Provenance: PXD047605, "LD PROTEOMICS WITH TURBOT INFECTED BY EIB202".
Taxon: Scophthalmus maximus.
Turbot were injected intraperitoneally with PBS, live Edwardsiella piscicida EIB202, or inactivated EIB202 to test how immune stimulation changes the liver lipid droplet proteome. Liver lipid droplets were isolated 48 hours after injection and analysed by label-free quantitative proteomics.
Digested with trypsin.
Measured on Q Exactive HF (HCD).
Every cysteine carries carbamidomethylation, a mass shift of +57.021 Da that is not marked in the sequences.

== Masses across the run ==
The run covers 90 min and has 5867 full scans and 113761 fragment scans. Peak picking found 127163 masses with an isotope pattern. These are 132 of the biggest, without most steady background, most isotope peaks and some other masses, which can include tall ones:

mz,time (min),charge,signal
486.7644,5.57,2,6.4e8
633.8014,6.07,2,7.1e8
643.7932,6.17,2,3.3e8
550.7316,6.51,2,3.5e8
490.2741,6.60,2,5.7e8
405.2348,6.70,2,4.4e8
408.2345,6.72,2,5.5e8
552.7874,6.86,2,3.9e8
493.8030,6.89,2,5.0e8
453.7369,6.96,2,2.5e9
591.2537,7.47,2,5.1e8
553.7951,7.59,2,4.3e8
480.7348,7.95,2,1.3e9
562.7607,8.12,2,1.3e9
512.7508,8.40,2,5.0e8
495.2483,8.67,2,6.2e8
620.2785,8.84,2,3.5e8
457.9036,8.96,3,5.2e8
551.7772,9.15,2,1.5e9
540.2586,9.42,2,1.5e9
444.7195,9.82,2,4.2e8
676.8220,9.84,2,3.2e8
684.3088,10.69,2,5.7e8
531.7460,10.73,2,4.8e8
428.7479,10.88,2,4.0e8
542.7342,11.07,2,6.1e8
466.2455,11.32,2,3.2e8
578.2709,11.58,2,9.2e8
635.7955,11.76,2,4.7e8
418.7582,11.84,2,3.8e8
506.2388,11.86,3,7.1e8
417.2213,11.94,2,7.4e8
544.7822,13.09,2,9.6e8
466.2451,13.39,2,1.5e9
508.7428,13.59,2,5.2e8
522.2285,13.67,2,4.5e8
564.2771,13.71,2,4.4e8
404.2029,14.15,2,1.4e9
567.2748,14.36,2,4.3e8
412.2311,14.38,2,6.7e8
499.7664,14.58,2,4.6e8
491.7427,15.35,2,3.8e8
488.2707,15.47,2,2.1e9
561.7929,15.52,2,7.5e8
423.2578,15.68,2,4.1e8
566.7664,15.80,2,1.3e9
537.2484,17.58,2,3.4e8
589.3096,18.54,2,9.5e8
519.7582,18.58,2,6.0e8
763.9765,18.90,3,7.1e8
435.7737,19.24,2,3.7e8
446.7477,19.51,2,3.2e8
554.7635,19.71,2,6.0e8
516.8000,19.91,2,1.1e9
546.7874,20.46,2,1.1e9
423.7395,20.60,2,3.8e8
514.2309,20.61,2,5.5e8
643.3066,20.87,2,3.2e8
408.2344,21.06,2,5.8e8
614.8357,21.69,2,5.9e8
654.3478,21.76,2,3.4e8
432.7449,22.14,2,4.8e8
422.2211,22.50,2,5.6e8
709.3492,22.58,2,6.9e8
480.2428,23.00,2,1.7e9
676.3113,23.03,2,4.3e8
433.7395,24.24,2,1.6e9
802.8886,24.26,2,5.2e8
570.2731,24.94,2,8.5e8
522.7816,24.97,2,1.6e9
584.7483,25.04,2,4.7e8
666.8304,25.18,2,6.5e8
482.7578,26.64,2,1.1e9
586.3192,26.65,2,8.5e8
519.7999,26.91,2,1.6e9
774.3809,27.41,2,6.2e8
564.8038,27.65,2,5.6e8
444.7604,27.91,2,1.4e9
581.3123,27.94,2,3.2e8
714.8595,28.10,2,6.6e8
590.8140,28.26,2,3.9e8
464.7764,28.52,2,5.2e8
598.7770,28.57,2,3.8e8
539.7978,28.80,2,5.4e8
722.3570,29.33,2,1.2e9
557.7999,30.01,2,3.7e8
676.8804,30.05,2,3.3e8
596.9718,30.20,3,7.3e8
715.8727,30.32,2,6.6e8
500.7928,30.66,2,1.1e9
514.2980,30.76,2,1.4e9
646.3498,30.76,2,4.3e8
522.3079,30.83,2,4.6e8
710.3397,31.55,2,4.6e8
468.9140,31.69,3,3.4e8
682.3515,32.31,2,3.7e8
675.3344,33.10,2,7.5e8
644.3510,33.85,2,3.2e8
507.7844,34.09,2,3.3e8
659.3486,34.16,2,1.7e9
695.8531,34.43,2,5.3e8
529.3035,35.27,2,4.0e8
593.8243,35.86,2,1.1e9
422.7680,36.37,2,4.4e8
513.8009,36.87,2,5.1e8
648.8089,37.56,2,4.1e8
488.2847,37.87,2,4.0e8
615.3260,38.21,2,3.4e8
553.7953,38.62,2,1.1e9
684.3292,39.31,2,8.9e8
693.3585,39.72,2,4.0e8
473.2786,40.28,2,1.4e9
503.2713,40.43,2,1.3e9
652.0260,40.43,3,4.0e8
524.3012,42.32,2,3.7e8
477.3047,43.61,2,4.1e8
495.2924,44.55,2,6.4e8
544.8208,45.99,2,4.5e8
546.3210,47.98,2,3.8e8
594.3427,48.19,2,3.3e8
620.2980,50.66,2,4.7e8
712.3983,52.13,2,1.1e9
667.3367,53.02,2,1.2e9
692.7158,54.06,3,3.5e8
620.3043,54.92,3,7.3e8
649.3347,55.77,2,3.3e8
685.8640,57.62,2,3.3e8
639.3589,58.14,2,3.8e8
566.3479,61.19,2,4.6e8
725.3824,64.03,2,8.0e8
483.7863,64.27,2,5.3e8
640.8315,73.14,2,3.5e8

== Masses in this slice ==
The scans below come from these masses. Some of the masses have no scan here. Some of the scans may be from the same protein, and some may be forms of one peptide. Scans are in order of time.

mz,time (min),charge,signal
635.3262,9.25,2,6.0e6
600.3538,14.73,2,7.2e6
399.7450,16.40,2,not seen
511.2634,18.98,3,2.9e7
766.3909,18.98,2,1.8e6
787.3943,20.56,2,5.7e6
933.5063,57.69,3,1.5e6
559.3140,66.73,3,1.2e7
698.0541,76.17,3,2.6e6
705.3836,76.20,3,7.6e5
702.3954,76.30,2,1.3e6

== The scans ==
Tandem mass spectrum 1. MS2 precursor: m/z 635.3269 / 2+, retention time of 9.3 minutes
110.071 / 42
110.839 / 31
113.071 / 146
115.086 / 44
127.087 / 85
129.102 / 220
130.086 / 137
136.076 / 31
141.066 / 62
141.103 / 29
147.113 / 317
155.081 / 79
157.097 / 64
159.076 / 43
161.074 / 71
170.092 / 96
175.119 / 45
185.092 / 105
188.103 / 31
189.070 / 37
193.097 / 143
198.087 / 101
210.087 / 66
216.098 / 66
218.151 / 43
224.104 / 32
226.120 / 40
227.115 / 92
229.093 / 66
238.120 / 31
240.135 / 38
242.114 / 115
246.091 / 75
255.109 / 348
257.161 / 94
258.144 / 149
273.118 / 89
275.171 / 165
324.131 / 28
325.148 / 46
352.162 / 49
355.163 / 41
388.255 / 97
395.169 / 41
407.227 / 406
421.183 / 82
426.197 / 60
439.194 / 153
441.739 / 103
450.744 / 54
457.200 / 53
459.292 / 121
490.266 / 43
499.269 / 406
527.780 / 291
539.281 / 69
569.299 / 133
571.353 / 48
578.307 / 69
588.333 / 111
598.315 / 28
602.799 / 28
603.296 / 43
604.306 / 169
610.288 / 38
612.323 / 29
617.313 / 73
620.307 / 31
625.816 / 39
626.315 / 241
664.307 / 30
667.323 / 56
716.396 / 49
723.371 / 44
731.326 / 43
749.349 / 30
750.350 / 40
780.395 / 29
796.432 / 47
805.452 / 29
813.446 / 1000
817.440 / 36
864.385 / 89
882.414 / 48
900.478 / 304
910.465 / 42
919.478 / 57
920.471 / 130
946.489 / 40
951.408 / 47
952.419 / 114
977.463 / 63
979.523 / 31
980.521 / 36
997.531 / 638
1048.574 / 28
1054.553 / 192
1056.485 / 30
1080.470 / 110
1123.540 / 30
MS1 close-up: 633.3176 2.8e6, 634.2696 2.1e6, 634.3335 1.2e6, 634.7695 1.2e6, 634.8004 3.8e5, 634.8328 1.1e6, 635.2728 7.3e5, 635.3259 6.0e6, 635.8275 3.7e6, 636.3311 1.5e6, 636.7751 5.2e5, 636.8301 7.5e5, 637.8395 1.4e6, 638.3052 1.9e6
Ion assignments: 127.09 [int(GP-CO)] | 129.10 [y1-H2O+] | 130.09 [y1-NH3+] | 141.07 [int(GT-H2O)] | 147.11 [y1+] | 155.08 [int(GP)] | 157.10 [int(PS-CO)] | 159.08 [int(GT)] | 185.09 [int(PS)] | 188.10 [a3+] | 198.09 [b3-H2O+] | 216.10 [b3+] | 224.10 [int(GPS-H2O)] | 226.12 [int(PQ)] | 242.11 [int(GPS)] | 255.11 [b4-H2O+] | 257.16 [y2-H2O+] | 258.14 [y2-NH3+] | 273.12 [b4+] | 275.17 [y2+] | 352.16 [b5-H2O+] | 355.16 [int(PQE)] | 388.26 [y3+] | 407.23 [y7++] | 426.20 [int(PQEA)] | 439.19 [b6-H2O+] | 441.74 [y8-H2O++] | 450.74 [y8++] | 457.20 [b6+] | 459.29 [y4+] | 490.27 [y9-H2O++] | 499.27 [y9++] | 527.78 [y10++] | 539.28 [int(PQEAI)] | 569.30 [y11-H2O++] | 578.31 [y11++] | 588.33 [y5+] | 626.32 [precursor-H2O++] | 664.31 [b8-H2O+] | 716.40 [y6+] | 813.45 [y7+] | 864.39 [b10-H2O+] | 900.48 [y8+] | 977.46 [b11-H2O+] | 979.52 [y9-H2O+] | 980.52 [y9-H2O+ isotope] | 997.53 [y9+] | 1054.55 [y10+] | 1123.54 [b12+]
Leading candidate: GGTGPSPQEAIQK (0.99)
Protein: Putative charged multivesicular body protein 4c-like (LOC118316834, A0A2U9BZ70)
Another precursor seems to contribute: GMGASDEEMAAAK (2+), giving 189.07 [b2+] | 218.15 [y2+] | 246.09 [b3+] | 620.31 [y6+] | 749.35 [y7+] | 951.41 [y9+]

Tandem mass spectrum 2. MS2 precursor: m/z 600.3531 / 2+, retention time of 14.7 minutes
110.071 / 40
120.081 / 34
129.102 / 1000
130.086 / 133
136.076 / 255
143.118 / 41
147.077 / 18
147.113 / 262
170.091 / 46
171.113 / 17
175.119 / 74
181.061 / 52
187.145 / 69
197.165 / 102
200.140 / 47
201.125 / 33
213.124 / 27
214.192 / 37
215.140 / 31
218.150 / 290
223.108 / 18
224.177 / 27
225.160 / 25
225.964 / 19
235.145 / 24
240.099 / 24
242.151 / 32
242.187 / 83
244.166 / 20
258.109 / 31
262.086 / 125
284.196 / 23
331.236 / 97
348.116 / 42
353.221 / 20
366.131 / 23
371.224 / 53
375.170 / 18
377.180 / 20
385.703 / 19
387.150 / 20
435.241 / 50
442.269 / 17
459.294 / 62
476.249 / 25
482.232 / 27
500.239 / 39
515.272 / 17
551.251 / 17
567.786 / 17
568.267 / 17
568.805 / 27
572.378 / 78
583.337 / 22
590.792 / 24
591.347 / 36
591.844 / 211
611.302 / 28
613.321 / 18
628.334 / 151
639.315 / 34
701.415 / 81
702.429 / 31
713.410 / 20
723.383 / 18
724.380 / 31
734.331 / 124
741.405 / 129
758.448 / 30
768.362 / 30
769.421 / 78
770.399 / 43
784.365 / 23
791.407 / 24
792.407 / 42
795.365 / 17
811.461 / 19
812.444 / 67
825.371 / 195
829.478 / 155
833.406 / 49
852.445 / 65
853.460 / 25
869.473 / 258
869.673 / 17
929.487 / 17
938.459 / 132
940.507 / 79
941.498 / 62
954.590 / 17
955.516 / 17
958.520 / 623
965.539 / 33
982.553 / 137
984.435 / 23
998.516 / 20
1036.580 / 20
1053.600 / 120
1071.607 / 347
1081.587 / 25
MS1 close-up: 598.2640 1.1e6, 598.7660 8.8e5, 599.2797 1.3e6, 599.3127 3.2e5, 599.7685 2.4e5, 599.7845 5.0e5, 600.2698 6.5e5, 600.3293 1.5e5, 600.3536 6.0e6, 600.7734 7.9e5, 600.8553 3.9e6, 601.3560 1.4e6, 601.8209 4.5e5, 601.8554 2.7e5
Ion assignments: 129.10 [y1-H2O+] | 130.09 [y1-NH3+] | 147.11 [y1+] | 200.14 [y2-H2O+] | 201.13 [y2-NH3+] | 214.19 [a2+] | 218.15 [y2+] | 224.18 [b2-H2O+] | 225.16 [b2-NH3+] | 240.10 [int(EQ-H2O)] | 242.15 [int(LQ)] | 242.19 [b2+] | 258.11 [int(EQ)] | 331.24 [y3+] | 353.22 [b3-H2O+] | 371.22 [b3+] | 387.15 [int(EQE)] | 435.24 [b7++] | 442.27 [y4-NH3+] | 459.29 [y4+] | 500.24 [int(IEQE)] | 572.38 [y5+] | 591.35 [precursor-H2O++] | 591.84 [precursor-NH3++] | 611.30 [b5-NH3+] | 628.33 [b5+] | 701.42 [y6+] | 724.38 [b6-NH3+] | 741.41 [b6+] | 811.46 [y7-H2O+] | 812.44 [y7-NH3+] | 829.48 [y7+] | 852.45 [b7-NH3+] | 869.47 [b7+] | 940.51 [y8-H2O+] | 941.50 [y8-NH3+] | 958.52 [y8+] | 965.54 [b8-NH3+] | 982.55 [b8+] | 1036.58 [b9-NH3+] | 1053.60 [b9+] | 1071.61 [y9+]
Leading candidate: KIEQELQIAK (0.99)
Protein: Putative charged multivesicular body protein 4c-like (LOC118316834, A0A2U9BZ70)

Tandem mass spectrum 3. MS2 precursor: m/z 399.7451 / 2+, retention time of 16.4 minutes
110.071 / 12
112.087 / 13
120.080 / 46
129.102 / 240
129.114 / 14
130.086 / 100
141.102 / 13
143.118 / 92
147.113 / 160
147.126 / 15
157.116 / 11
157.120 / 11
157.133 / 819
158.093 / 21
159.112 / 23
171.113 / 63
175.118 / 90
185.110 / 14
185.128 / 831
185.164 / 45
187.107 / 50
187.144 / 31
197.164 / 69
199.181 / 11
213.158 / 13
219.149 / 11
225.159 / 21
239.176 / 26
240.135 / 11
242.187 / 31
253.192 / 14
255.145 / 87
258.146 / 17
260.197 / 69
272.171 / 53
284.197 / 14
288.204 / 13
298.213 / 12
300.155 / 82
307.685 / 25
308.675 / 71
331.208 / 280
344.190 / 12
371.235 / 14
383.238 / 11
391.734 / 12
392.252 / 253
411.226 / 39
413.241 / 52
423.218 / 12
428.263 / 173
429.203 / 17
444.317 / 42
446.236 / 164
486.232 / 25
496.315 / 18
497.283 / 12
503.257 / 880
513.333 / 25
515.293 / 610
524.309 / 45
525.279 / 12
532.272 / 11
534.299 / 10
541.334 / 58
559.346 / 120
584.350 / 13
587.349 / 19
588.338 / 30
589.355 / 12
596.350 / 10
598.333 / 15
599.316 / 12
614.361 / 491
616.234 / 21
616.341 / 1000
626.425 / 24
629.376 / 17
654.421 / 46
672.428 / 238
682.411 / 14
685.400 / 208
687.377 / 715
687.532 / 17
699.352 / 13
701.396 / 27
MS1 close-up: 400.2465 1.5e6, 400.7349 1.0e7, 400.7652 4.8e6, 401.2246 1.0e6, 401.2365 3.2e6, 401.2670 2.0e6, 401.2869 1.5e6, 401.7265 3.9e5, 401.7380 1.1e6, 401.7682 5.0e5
Ion assignments: 112.09 [immonium R-NH3] | 129.11 [immonium R] | 157.13 [a2+] | 158.09 [y1-NH3+] | 175.12 [y1+] | 185.13 [b2+] | 255.15 [y2-NH3+] | 258.15 [y5++] | 272.17 [y2+] | 284.20 [b3+] | 307.69 [y6++] | 371.24 [b4+] | 428.26 [y4+] | 497.28 [y5-H2O+] | 515.29 [y5+] | 596.35 [y6-H2O+] | 614.36 [y6+] | 685.40 [y7+]
Leading candidate: LAVSGVPR (0.99)
Protein: Transketolase (F2P81_011534, A0A6A4T1W5)

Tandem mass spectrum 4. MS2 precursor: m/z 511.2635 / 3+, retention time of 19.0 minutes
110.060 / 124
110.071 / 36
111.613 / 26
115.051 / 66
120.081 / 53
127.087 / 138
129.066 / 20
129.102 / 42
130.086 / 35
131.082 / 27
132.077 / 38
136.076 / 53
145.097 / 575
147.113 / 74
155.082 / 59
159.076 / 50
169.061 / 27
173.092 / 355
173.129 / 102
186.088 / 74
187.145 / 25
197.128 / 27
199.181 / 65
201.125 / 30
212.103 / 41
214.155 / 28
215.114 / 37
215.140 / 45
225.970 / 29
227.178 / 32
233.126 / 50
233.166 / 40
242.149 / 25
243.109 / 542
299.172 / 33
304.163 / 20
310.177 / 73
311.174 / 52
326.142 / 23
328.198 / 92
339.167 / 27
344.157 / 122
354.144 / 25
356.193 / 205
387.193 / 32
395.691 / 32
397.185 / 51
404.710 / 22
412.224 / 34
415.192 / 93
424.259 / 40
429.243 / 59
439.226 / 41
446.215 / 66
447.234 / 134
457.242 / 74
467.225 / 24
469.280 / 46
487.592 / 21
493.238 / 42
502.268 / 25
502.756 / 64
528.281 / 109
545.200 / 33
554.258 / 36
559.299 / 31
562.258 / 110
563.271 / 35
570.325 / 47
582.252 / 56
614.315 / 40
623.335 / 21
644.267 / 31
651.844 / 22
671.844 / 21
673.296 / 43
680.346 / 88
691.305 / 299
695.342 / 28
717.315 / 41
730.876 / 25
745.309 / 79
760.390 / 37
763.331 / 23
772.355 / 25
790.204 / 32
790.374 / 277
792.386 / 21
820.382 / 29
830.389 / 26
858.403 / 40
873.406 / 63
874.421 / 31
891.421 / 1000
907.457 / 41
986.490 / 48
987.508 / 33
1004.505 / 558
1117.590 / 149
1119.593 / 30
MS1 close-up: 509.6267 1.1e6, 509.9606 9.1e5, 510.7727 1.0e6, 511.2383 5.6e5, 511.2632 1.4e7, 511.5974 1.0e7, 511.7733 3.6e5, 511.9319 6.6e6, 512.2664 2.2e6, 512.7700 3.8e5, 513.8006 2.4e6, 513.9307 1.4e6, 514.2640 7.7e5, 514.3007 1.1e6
Ion assignments: 110.07 [immonium H] | 115.05 [int(GG)] | 129.10 [y1-H2O+] | 130.09 [y1-NH3+] | 131.08 [int(TG-CO)] | 136.08 [immonium Y] | 145.10 [a2+] | 147.11 [y1+] | 155.08 [b2-H2O+] | 159.08 [int(TG)] | 173.09 [b2+] | 173.13 [int(TV-CO)] | 186.09 [int(GQ)] | 187.15 [int(IT-CO)] | 197.13 [int(IT-H2O)] | 199.18 [int(II-CO)] | 201.13 [int(TV)] | 212.10 [b3-H2O+] | 214.16 [int(QI-CO)] | 215.14 [int(IT)] | 227.18 [int(II)] | 242.15 [int(QI)] | 243.11 [int(GGQ)] | 299.17 [int(GQI)] | 310.18 [y2+] | 344.16 [int(TGGQ)] | 356.19 [int(GGQI)] | 395.69 [y6++] | 397.19 [b5-H2O+] | 415.19 [b5+] | 446.22 [y7++] | 447.23 [y3+] | 502.76 [y8++] | 528.28 [b6+] | 545.20 [int(EDHY)] | 559.30 [y9++] | 562.26 [y4+] | 651.84 [y11++] | 673.30 [y5-H2O+] | 680.35 [y12++] | 691.31 [y5+] | 730.88 [y13++] | 790.37 [y6+] | 873.41 [y7-H2O+] | 891.42 [y7+] | 986.49 [y8-H2O+] | 1004.51 [y8+] | 1117.59 [y9+]
Leading candidate: ATGGQIITVEDHYK (0.99)
Protein: Transketolase (F2P81_011534, A0A6A4T1W5)

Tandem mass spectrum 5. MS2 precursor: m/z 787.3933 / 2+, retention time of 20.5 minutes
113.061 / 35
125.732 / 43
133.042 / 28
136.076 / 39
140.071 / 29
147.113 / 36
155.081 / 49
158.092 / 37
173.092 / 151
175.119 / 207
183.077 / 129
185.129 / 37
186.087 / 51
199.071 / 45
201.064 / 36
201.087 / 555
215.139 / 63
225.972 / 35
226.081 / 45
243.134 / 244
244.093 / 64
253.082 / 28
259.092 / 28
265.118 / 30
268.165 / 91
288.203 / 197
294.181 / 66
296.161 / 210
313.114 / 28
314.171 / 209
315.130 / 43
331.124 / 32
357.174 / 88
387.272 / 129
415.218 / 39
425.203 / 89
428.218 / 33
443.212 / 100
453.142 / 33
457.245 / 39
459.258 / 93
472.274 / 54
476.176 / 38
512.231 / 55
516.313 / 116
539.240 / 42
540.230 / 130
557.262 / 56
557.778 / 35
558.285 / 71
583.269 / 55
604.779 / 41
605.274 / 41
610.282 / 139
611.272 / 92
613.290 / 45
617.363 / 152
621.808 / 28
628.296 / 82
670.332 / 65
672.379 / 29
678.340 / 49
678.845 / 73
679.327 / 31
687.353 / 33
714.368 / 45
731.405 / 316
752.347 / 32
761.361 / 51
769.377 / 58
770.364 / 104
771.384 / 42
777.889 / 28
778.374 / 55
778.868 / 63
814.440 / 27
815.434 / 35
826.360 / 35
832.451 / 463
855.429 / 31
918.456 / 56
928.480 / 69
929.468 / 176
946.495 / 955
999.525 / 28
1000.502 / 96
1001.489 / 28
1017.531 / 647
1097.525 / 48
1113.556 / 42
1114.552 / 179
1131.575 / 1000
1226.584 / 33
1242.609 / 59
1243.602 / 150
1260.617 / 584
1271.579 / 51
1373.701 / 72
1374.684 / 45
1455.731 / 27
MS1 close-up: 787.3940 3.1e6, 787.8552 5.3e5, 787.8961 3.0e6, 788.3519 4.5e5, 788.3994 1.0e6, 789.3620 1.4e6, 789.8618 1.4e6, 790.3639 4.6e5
Ion assignments: 158.09 [y1-NH3+] | 173.09 [a2+] | 175.12 [y1+] | 183.08 [b2-H2O+] | 185.13 [int(AL)] | 186.09 [int(NA)] | 201.09 [b2+] | 215.14 [int(LE-CO)] | 226.08 [int(EN-H2O)] | 243.13 [int(LE)] | 244.09 [int(EN)] | 288.20 [y2+] | 296.16 [b3-H2O+] | 314.17 [b3+] | 315.13 [int(ENA)] | 357.17 [int(LEN)] | 387.27 [y3+] | 415.22 [a4+] | 425.20 [b4-H2O+] | 443.21 [b4+] | 516.31 [y4+] | 540.23 [b5-NH3+] | 557.26 [b5+] | 557.78 [y10-NH3++] | 610.28 [b6-H2O+] | 611.27 [b6-NH3+] | 617.36 [y5+] | 621.81 [y11-H2O++] | 628.30 [b6+] | 678.85 [y12-NH3++] | 687.35 [y12++] | 731.41 [y6+] | 814.44 [y7-H2O+] | 826.36 [b8-NH3+] | 832.45 [y7+] | 928.48 [y8-H2O+] | 929.47 [y8-NH3+] | 946.50 [y8+] | 999.53 [y9-H2O+] | 1000.50 [y9-NH3+] | 1017.53 [y9+] | 1113.56 [y10-H2O+] | 1114.55 [y10-NH3+] | 1131.58 [y10+] | 1242.61 [y11-H2O+] | 1243.60 [y11-NH3+] | 1260.62 [y11+] | 1373.70 [y12+]
Leading candidate: EALENANTNTEVLR (0.99)
Protein: Putative charged multivesicular body protein 4c-like (LOC118316834, A0A2U9BZ70)

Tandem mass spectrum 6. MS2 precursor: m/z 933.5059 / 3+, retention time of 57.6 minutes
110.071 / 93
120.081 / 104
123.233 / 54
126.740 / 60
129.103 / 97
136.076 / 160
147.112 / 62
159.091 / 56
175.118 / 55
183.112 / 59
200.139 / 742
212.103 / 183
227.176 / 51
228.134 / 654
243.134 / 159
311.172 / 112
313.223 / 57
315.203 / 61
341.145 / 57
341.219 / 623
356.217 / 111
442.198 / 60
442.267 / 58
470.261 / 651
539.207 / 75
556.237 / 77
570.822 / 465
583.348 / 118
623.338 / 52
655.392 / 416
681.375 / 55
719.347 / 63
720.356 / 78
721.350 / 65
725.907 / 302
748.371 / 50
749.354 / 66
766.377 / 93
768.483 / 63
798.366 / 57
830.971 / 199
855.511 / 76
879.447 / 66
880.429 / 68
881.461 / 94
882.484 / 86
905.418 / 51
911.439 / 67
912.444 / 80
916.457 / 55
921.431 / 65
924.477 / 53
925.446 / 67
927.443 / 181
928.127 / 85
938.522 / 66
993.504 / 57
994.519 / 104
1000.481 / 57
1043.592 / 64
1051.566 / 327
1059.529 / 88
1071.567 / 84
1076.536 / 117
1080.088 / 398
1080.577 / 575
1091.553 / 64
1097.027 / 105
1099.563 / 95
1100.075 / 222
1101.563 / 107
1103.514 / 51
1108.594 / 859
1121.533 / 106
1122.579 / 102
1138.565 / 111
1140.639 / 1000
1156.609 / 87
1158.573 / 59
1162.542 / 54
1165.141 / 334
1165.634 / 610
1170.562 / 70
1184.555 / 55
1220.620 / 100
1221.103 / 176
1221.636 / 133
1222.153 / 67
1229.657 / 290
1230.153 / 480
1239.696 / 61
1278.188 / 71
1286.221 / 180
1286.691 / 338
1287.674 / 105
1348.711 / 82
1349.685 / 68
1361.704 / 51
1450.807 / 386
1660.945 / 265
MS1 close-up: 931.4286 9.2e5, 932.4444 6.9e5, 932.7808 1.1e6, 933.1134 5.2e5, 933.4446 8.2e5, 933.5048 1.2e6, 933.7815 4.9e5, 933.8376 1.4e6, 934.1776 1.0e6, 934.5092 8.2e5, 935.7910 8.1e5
Ion assignments: 129.10 [y1-H2O+] | 147.11 [y1+] | 200.14 [a2+] | 212.10 [int(PN)] | 227.18 [int(LL)] | 228.13 [b2+] | 243.13 [int(LE)] | 311.17 [int(PNV)] | 313.22 [a3+] | 315.20 [y3+] | 341.15 [int(PEN)] | 341.22 [b3+] | 356.22 [int(LLE)] | 442.27 [a4+] | 470.26 [b4+] | 570.82 [y11++] | 583.35 [b5+] | 623.34 [b6-NH3+] | 655.39 [y6+] | 725.91 [y14++] | 768.48 [y7+] | 830.97 [y16++] | 855.51 [y8+] | 938.52 [y18++] | 994.52 [y19-NH3++] | 1043.59 [y10+] | 1051.57 [y20++] | 1071.57 [y21-NH3++] | 1080.09 [y21++] | 1099.56 [y22-H2O++] | 1100.08 [y22-NH3++] | 1108.59 [y22++] | 1121.53 [b11-NH3+] | 1138.57 [b11+] | 1140.64 [y11+] | 1156.61 [y23-NH3++] | 1165.14 [y23++] | 1165.63 [y23++ isotope] | 1229.66 [y24++] | 1230.15 [y24++ isotope] | 1239.70 [y12+] | 1348.71 [b13+] | 1450.81 [y14+] | 1660.95 [y16+]
Leading candidate: NLLEIGGPENTPLPNVPSTSLPSRPAK (0.99)
Protein: Putative charged multivesicular body protein 4c-like (LOC118316834, A0A2U9BZ70)

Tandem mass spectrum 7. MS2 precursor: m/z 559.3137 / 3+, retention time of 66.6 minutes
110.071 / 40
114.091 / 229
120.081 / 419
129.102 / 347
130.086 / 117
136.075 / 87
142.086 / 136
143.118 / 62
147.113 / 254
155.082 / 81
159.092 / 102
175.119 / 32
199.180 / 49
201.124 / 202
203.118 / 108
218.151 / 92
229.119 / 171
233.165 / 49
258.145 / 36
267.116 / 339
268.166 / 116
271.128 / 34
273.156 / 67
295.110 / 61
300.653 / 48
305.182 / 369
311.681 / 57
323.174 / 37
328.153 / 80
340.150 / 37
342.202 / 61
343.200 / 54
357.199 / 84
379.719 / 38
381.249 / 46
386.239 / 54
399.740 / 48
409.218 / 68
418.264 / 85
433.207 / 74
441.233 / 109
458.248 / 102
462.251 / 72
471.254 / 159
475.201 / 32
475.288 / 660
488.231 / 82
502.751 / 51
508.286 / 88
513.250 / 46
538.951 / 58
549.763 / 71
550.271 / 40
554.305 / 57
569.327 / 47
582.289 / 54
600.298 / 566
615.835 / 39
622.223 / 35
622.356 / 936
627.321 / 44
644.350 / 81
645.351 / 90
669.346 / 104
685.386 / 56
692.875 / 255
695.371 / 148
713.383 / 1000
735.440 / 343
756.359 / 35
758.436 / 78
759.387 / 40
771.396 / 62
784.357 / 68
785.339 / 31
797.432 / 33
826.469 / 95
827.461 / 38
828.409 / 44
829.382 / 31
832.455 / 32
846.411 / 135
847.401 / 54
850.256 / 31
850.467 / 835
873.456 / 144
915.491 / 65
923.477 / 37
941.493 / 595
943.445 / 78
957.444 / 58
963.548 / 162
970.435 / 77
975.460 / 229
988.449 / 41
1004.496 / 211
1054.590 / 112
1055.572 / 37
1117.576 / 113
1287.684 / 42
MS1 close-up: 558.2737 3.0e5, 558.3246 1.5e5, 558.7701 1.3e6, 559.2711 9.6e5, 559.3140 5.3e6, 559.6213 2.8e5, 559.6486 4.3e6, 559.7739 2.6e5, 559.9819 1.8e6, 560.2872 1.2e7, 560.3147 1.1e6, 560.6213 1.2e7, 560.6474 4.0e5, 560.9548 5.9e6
Ion assignments: 120.08 [immonium F] | 129.10 [y1-H2O+] | 130.09 [y1-NH3+] | 147.11 [y1+] | 201.12 [y2-NH3+] | 218.15 [y2+] | 229.12 [int(LD)] | 258.15 [int(GIS)] | 273.16 [b3+] | 300.65 [b6++] | 305.18 [y3+] | 311.68 [y6++] | 328.15 [int(PTE)] | 342.20 [int(LLD)] | 357.20 [b7++] | 418.26 [y4+] | 433.21 [int(DLFG)] | 441.23 [int(PTEL)] | 471.25 [b5+] | 475.29 [y5+] | 582.29 [b6-H2O+] | 600.30 [b6+] | 622.36 [y6+] | 645.35 [y12-NH3++] | 669.35 [int(PTELLD)] | 685.39 [a7+] | 695.37 [b7-H2O+] | 713.38 [b7+] | 735.44 [y7+] | 826.47 [b8+] | 832.46 [y8-H2O+] | 850.47 [y8+] | 923.48 [b9-H2O+] | 941.49 [b9+] | 963.55 [y9+]
Leading candidate: SGKPTELLDLFGISAK (0.99)
Protein: Transketolase (F2P81_011534, A0A6A4T1W5)
Another precursor seems to contribute: M(+15.99)FPGLLMDLHVYAR (3+), giving 175.12 [y1+] | 295.11 [b2+] | 409.22 [y3+] | 508.29 [y4+] | 758.44 [y6+] | 873.46 [y7+] | 1004.50 [y8+] | 1117.58 [y9+] | 1287.68 [y11+]

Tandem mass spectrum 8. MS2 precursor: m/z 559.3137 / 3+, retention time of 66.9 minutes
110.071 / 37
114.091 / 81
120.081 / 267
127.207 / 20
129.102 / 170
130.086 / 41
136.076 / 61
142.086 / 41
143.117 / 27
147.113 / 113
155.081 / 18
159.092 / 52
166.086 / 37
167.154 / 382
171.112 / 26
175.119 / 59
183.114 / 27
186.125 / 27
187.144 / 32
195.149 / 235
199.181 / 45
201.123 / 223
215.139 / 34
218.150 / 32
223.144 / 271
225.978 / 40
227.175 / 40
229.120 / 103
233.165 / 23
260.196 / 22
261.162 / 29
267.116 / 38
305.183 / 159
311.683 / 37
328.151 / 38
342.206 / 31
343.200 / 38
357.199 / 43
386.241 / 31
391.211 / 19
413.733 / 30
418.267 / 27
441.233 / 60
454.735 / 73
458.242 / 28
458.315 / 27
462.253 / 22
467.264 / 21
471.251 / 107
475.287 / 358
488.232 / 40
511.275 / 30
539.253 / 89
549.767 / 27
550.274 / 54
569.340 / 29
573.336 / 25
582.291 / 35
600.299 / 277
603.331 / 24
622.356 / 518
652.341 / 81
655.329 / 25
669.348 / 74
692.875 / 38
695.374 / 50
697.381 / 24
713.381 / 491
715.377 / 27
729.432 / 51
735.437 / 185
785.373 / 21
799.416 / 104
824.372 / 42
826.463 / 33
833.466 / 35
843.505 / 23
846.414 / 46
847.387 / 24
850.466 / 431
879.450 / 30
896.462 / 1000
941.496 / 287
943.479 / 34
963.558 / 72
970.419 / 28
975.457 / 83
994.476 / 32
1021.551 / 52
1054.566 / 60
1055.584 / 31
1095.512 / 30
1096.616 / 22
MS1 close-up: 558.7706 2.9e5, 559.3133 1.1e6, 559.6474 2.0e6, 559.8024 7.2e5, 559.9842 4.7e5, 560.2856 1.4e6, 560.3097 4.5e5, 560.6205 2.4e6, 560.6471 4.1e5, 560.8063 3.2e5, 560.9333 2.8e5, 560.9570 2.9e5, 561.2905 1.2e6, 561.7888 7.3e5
Same precursor as scan 7 and at about the same time. Recurring here: that scan's y3+, y4+, y5+, y6+, y6++, y7+, y8+ and y9+.
Ion assignments: 120.08 [immonium F] | 129.10 [y1-H2O+] | 130.09 [y1-NH3+] | 143.12 [int(GI-CO)] | 147.11 [y1+] | 171.11 [int(GI)] | 186.13 [int(GK)] | 199.18 [int(LL-CO)] | 201.12 [y2-NH3+] | 218.15 [y2+] | 227.18 [int(LL)] | 229.12 [int(LD)] | 233.17 [int(LF-CO)] | 261.16 [int(LF)] | 305.18 [y3+] | 311.68 [y6++] | 328.15 [int(PTE)] | 357.20 [b7++] | 413.73 [b8++] | 418.27 [y4+] | 441.23 [int(PTEL)] | 462.25 [b9-H2O++] | 471.25 [b5+] | 475.29 [y5+] | 582.29 [b6-H2O+] | 600.30 [b6+] | 603.33 [y11++] | 622.36 [y6+] | 669.35 [int(PTELLD)] | 695.37 [b7-H2O+] | 713.38 [b7+] | 735.44 [y7+] | 826.46 [b8+] | 850.47 [y8+] | 941.50 [b9+] | 963.56 [y9+] | 1054.57 [b10+]
Leading candidate: SGKPTELLDLFGISAK (0.99)
Protein: Transketolase (F2P81_011534, A0A6A4T1W5)

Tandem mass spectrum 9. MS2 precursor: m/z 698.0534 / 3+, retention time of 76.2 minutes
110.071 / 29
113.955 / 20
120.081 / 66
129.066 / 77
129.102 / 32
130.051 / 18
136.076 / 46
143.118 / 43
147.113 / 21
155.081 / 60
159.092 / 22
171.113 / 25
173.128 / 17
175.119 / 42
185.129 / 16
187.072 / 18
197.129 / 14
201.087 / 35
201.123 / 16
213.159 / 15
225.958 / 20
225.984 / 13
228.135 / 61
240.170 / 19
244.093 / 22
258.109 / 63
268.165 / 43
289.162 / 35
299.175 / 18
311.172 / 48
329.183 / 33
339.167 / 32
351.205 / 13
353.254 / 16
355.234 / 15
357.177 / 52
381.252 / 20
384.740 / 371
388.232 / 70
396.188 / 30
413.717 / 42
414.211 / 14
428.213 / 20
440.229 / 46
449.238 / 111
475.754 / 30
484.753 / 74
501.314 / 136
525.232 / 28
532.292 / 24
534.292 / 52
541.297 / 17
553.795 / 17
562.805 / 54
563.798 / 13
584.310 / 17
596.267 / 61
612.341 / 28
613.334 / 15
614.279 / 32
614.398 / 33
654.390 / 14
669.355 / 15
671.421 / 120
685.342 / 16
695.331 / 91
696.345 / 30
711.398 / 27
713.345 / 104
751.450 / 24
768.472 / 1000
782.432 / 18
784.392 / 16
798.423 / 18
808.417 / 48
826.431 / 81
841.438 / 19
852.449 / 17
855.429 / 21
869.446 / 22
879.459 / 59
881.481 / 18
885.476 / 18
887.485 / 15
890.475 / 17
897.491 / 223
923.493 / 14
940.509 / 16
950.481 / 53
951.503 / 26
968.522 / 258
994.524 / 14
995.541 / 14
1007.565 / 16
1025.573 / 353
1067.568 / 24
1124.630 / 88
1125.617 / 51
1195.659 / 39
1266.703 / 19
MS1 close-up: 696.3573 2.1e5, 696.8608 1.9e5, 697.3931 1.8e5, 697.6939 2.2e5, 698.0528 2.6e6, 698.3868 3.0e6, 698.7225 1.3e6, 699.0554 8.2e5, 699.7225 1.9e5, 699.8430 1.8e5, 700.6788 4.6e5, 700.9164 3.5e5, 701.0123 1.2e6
Ion assignments: 129.07 [int(GA)] | 143.12 [int(GL-CO)] | 155.08 [int(PG)] | 171.11 [int(GL)] | 175.12 [y1+] | 185.13 [int(LA)] | 187.07 [b2+] | 201.09 [int(EA)] | 213.16 [int(VL)] | 228.14 [int(GGL)] | 244.09 [b3+] | 258.11 [int(GEA)] | 268.17 [int(PGI)] | 289.16 [y2+] | 329.18 [a4+] | 339.17 [b4-H2O+] | 355.23 [int(AVLA)] | 357.18 [b4+] | 381.25 [int(PGII)] | 384.74 [y7++] | 388.23 [y3+] | 396.19 [b5-H2O+] | 501.31 [y4+] | 525.23 [b6-H2O+] | 596.27 [b7-H2O+] | 614.28 [b7+] | 614.40 [y5+] | 654.39 [y6-NH3+] | 671.42 [y6+] | 695.33 [b8-H2O+] | 713.35 [b8+] | 751.45 [y7-NH3+] | 768.47 [y7+] | 808.42 [b9-H2O+] | 826.43 [b9+] | 879.46 [b10-H2O+] | 1007.57 [y10-H2O+] | 1025.57 [y10+] | 1067.57 [b12+]
Leading candidate: EGGLGEAVLAAVGAEPGIIVNR (0.99)
Protein: Transketolase (F2P81_011534, A0A6A4T1W5)

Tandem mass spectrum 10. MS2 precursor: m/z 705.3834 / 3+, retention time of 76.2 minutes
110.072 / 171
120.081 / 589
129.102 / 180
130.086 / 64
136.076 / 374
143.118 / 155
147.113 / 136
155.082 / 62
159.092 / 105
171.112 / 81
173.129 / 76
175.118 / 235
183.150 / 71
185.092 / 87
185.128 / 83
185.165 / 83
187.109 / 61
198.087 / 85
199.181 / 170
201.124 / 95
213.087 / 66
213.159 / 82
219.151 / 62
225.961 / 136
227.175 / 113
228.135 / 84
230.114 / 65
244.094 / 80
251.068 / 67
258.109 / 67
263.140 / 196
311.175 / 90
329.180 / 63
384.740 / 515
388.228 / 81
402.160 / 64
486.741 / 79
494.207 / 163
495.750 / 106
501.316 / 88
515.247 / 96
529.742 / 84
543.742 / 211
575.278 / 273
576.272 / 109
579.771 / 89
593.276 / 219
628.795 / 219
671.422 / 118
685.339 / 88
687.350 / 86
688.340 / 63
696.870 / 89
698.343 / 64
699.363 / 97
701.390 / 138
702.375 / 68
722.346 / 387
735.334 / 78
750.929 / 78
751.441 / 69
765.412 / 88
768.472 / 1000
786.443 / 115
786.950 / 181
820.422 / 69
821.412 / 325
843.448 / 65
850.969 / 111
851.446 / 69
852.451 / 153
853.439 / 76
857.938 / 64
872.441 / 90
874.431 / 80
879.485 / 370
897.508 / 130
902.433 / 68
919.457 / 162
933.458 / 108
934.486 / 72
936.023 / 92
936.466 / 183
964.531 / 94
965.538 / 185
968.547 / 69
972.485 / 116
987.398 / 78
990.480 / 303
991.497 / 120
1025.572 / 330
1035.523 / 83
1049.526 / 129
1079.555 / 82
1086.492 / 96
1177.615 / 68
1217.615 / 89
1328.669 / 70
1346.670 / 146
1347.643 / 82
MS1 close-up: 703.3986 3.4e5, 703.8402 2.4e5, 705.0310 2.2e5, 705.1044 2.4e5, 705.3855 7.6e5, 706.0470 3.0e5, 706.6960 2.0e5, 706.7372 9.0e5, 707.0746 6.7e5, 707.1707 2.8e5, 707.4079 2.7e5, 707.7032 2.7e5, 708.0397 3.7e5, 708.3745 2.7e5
Ion assignments: no ion series assigned
Leading candidate: unknown

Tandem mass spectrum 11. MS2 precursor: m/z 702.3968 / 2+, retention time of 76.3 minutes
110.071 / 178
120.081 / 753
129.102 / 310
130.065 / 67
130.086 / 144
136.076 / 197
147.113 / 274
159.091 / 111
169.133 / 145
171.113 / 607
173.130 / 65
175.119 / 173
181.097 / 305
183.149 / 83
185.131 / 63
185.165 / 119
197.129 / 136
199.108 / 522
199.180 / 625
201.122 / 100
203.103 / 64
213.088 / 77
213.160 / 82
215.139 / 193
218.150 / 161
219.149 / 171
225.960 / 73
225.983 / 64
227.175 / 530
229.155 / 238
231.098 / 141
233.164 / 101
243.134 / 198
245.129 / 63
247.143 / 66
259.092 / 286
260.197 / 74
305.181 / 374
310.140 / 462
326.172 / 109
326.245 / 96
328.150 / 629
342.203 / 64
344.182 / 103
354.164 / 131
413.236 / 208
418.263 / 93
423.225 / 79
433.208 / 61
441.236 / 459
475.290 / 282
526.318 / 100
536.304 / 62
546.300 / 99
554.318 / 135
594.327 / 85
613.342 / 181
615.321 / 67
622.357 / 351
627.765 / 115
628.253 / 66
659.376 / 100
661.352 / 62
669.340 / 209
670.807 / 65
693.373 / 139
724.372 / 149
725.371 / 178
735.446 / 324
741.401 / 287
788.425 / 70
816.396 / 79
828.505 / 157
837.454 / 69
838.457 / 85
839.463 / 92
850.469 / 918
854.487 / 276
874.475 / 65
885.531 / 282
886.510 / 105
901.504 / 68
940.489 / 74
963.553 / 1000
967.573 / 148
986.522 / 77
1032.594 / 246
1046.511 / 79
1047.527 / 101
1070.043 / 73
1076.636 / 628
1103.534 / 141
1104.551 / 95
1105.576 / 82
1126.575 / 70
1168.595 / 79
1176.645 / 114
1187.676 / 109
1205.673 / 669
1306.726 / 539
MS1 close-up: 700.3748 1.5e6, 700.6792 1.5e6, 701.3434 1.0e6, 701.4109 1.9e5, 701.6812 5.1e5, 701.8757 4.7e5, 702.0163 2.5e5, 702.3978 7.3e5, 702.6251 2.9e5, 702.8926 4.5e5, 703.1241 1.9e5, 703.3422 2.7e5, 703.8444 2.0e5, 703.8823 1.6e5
Compared with scan 7, the neutral mass is about 272.14 Da lighter. Recurring here: that scan's y2+, y3+, y4+, y5+, y6+, y7+, y8+ and y9+. Shifted by that mass: that scan's b5+ to 199.11 (b2+ here), b6+ to 328.15 (b3+ here), b7+ to 441.24 (b4+ here), b8+ to 554.32 (b5+ here), b9+ to 669.34 (b6+ here).
Ion assignments: 120.08 [immonium F] | 129.10 [y1-H2O+] | 130.09 [y1-NH3+] | 147.11 [y1+] | 171.11 [a2+] | 181.10 [b2-H2O+] | 199.11 [b2+] | 199.18 [int(LL-CO)] | 201.12 [y2-NH3+] | 203.10 [int(TE-CO)] | 213.09 [int(TE-H2O)] | 215.14 [int(EL-CO)] | 218.15 [y2+] | 227.18 [int(LL)] | 231.10 [int(TE)] | 243.13 [int(EL)] | 305.18 [y3+] | 310.14 [b3-H2O+] | 326.17 [int(TEL-H2O)] | 328.15 [b3+] | 342.20 [int(LLD)] | 344.18 [int(TEL)] | 418.26 [y4+] | 423.23 [b4-H2O+] | 433.21 [int(DLFG)] | 441.24 [b4+] | 475.29 [y5+] | 536.30 [b5-H2O+] | 554.32 [b5+] | 622.36 [y6+] | 669.34 [b6+] | 735.45 [y7+] | 850.47 [y8+] | 963.55 [y9+] | 986.52 [b9+] | 1076.64 [y10+] | 1187.68 [y11-H2O+] | 1205.67 [y11+] | 1306.73 [y12+]
Leading candidate: PTELLDLFGISAK (0.99)
Protein: Transketolase (F2P81_011534, A0A6A4T1W5)

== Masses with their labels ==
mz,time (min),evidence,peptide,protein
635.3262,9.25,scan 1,GGTGPSPQEAIQK,Putative charged multivesicular body protein 4c-like (A0A2U9BZ70)
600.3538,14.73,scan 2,KIEQELQIAK,Putative charged multivesicular body protein 4c-like (A0A2U9BZ70)
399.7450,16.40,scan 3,LAVSGVPR,Transketolase (A0A6A4T1W5)
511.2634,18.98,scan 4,ATGGQIITVEDHYK,Transketolase (A0A6A4T1W5)
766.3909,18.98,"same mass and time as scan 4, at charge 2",ATGGQIITVEDHYK,Transketolase (A0A6A4T1W5)
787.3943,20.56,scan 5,EALENANTNTEVLR,Putative charged multivesicular body protein 4c-like (A0A2U9BZ70)
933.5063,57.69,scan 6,NLLEIGGPENTPLPNVPSTSLPSRPAK,Putative charged multivesicular body protein 4c-like (A0A2U9BZ70)
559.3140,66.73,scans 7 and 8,SGKPTELLDLFGISAK,Transketolase (A0A6A4T1W5)
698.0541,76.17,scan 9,EGGLGEAVLAAVGAEPGIIVNR,Transketolase (A0A6A4T1W5)
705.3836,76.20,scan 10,unknown,-
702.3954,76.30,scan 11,PTELLDLFGISAK,Transketolase (A0A6A4T1W5)

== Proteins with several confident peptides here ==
- Scans 1, 2, 5 and 6: 4 peptides of Putative charged multivesicular body protein 4c-like (LOC118316834, A0A2U9BZ70). These scans cover residues 14-26, 44-53, 92-105 and 177-203 of its 222 residues.
- Scans 3, 4, 7, 8, 9 and 11: 5 peptides of Transketolase (F2P81_011534, A0A6A4T1W5). These scans cover residues 1710-1769 of its 1781 residues.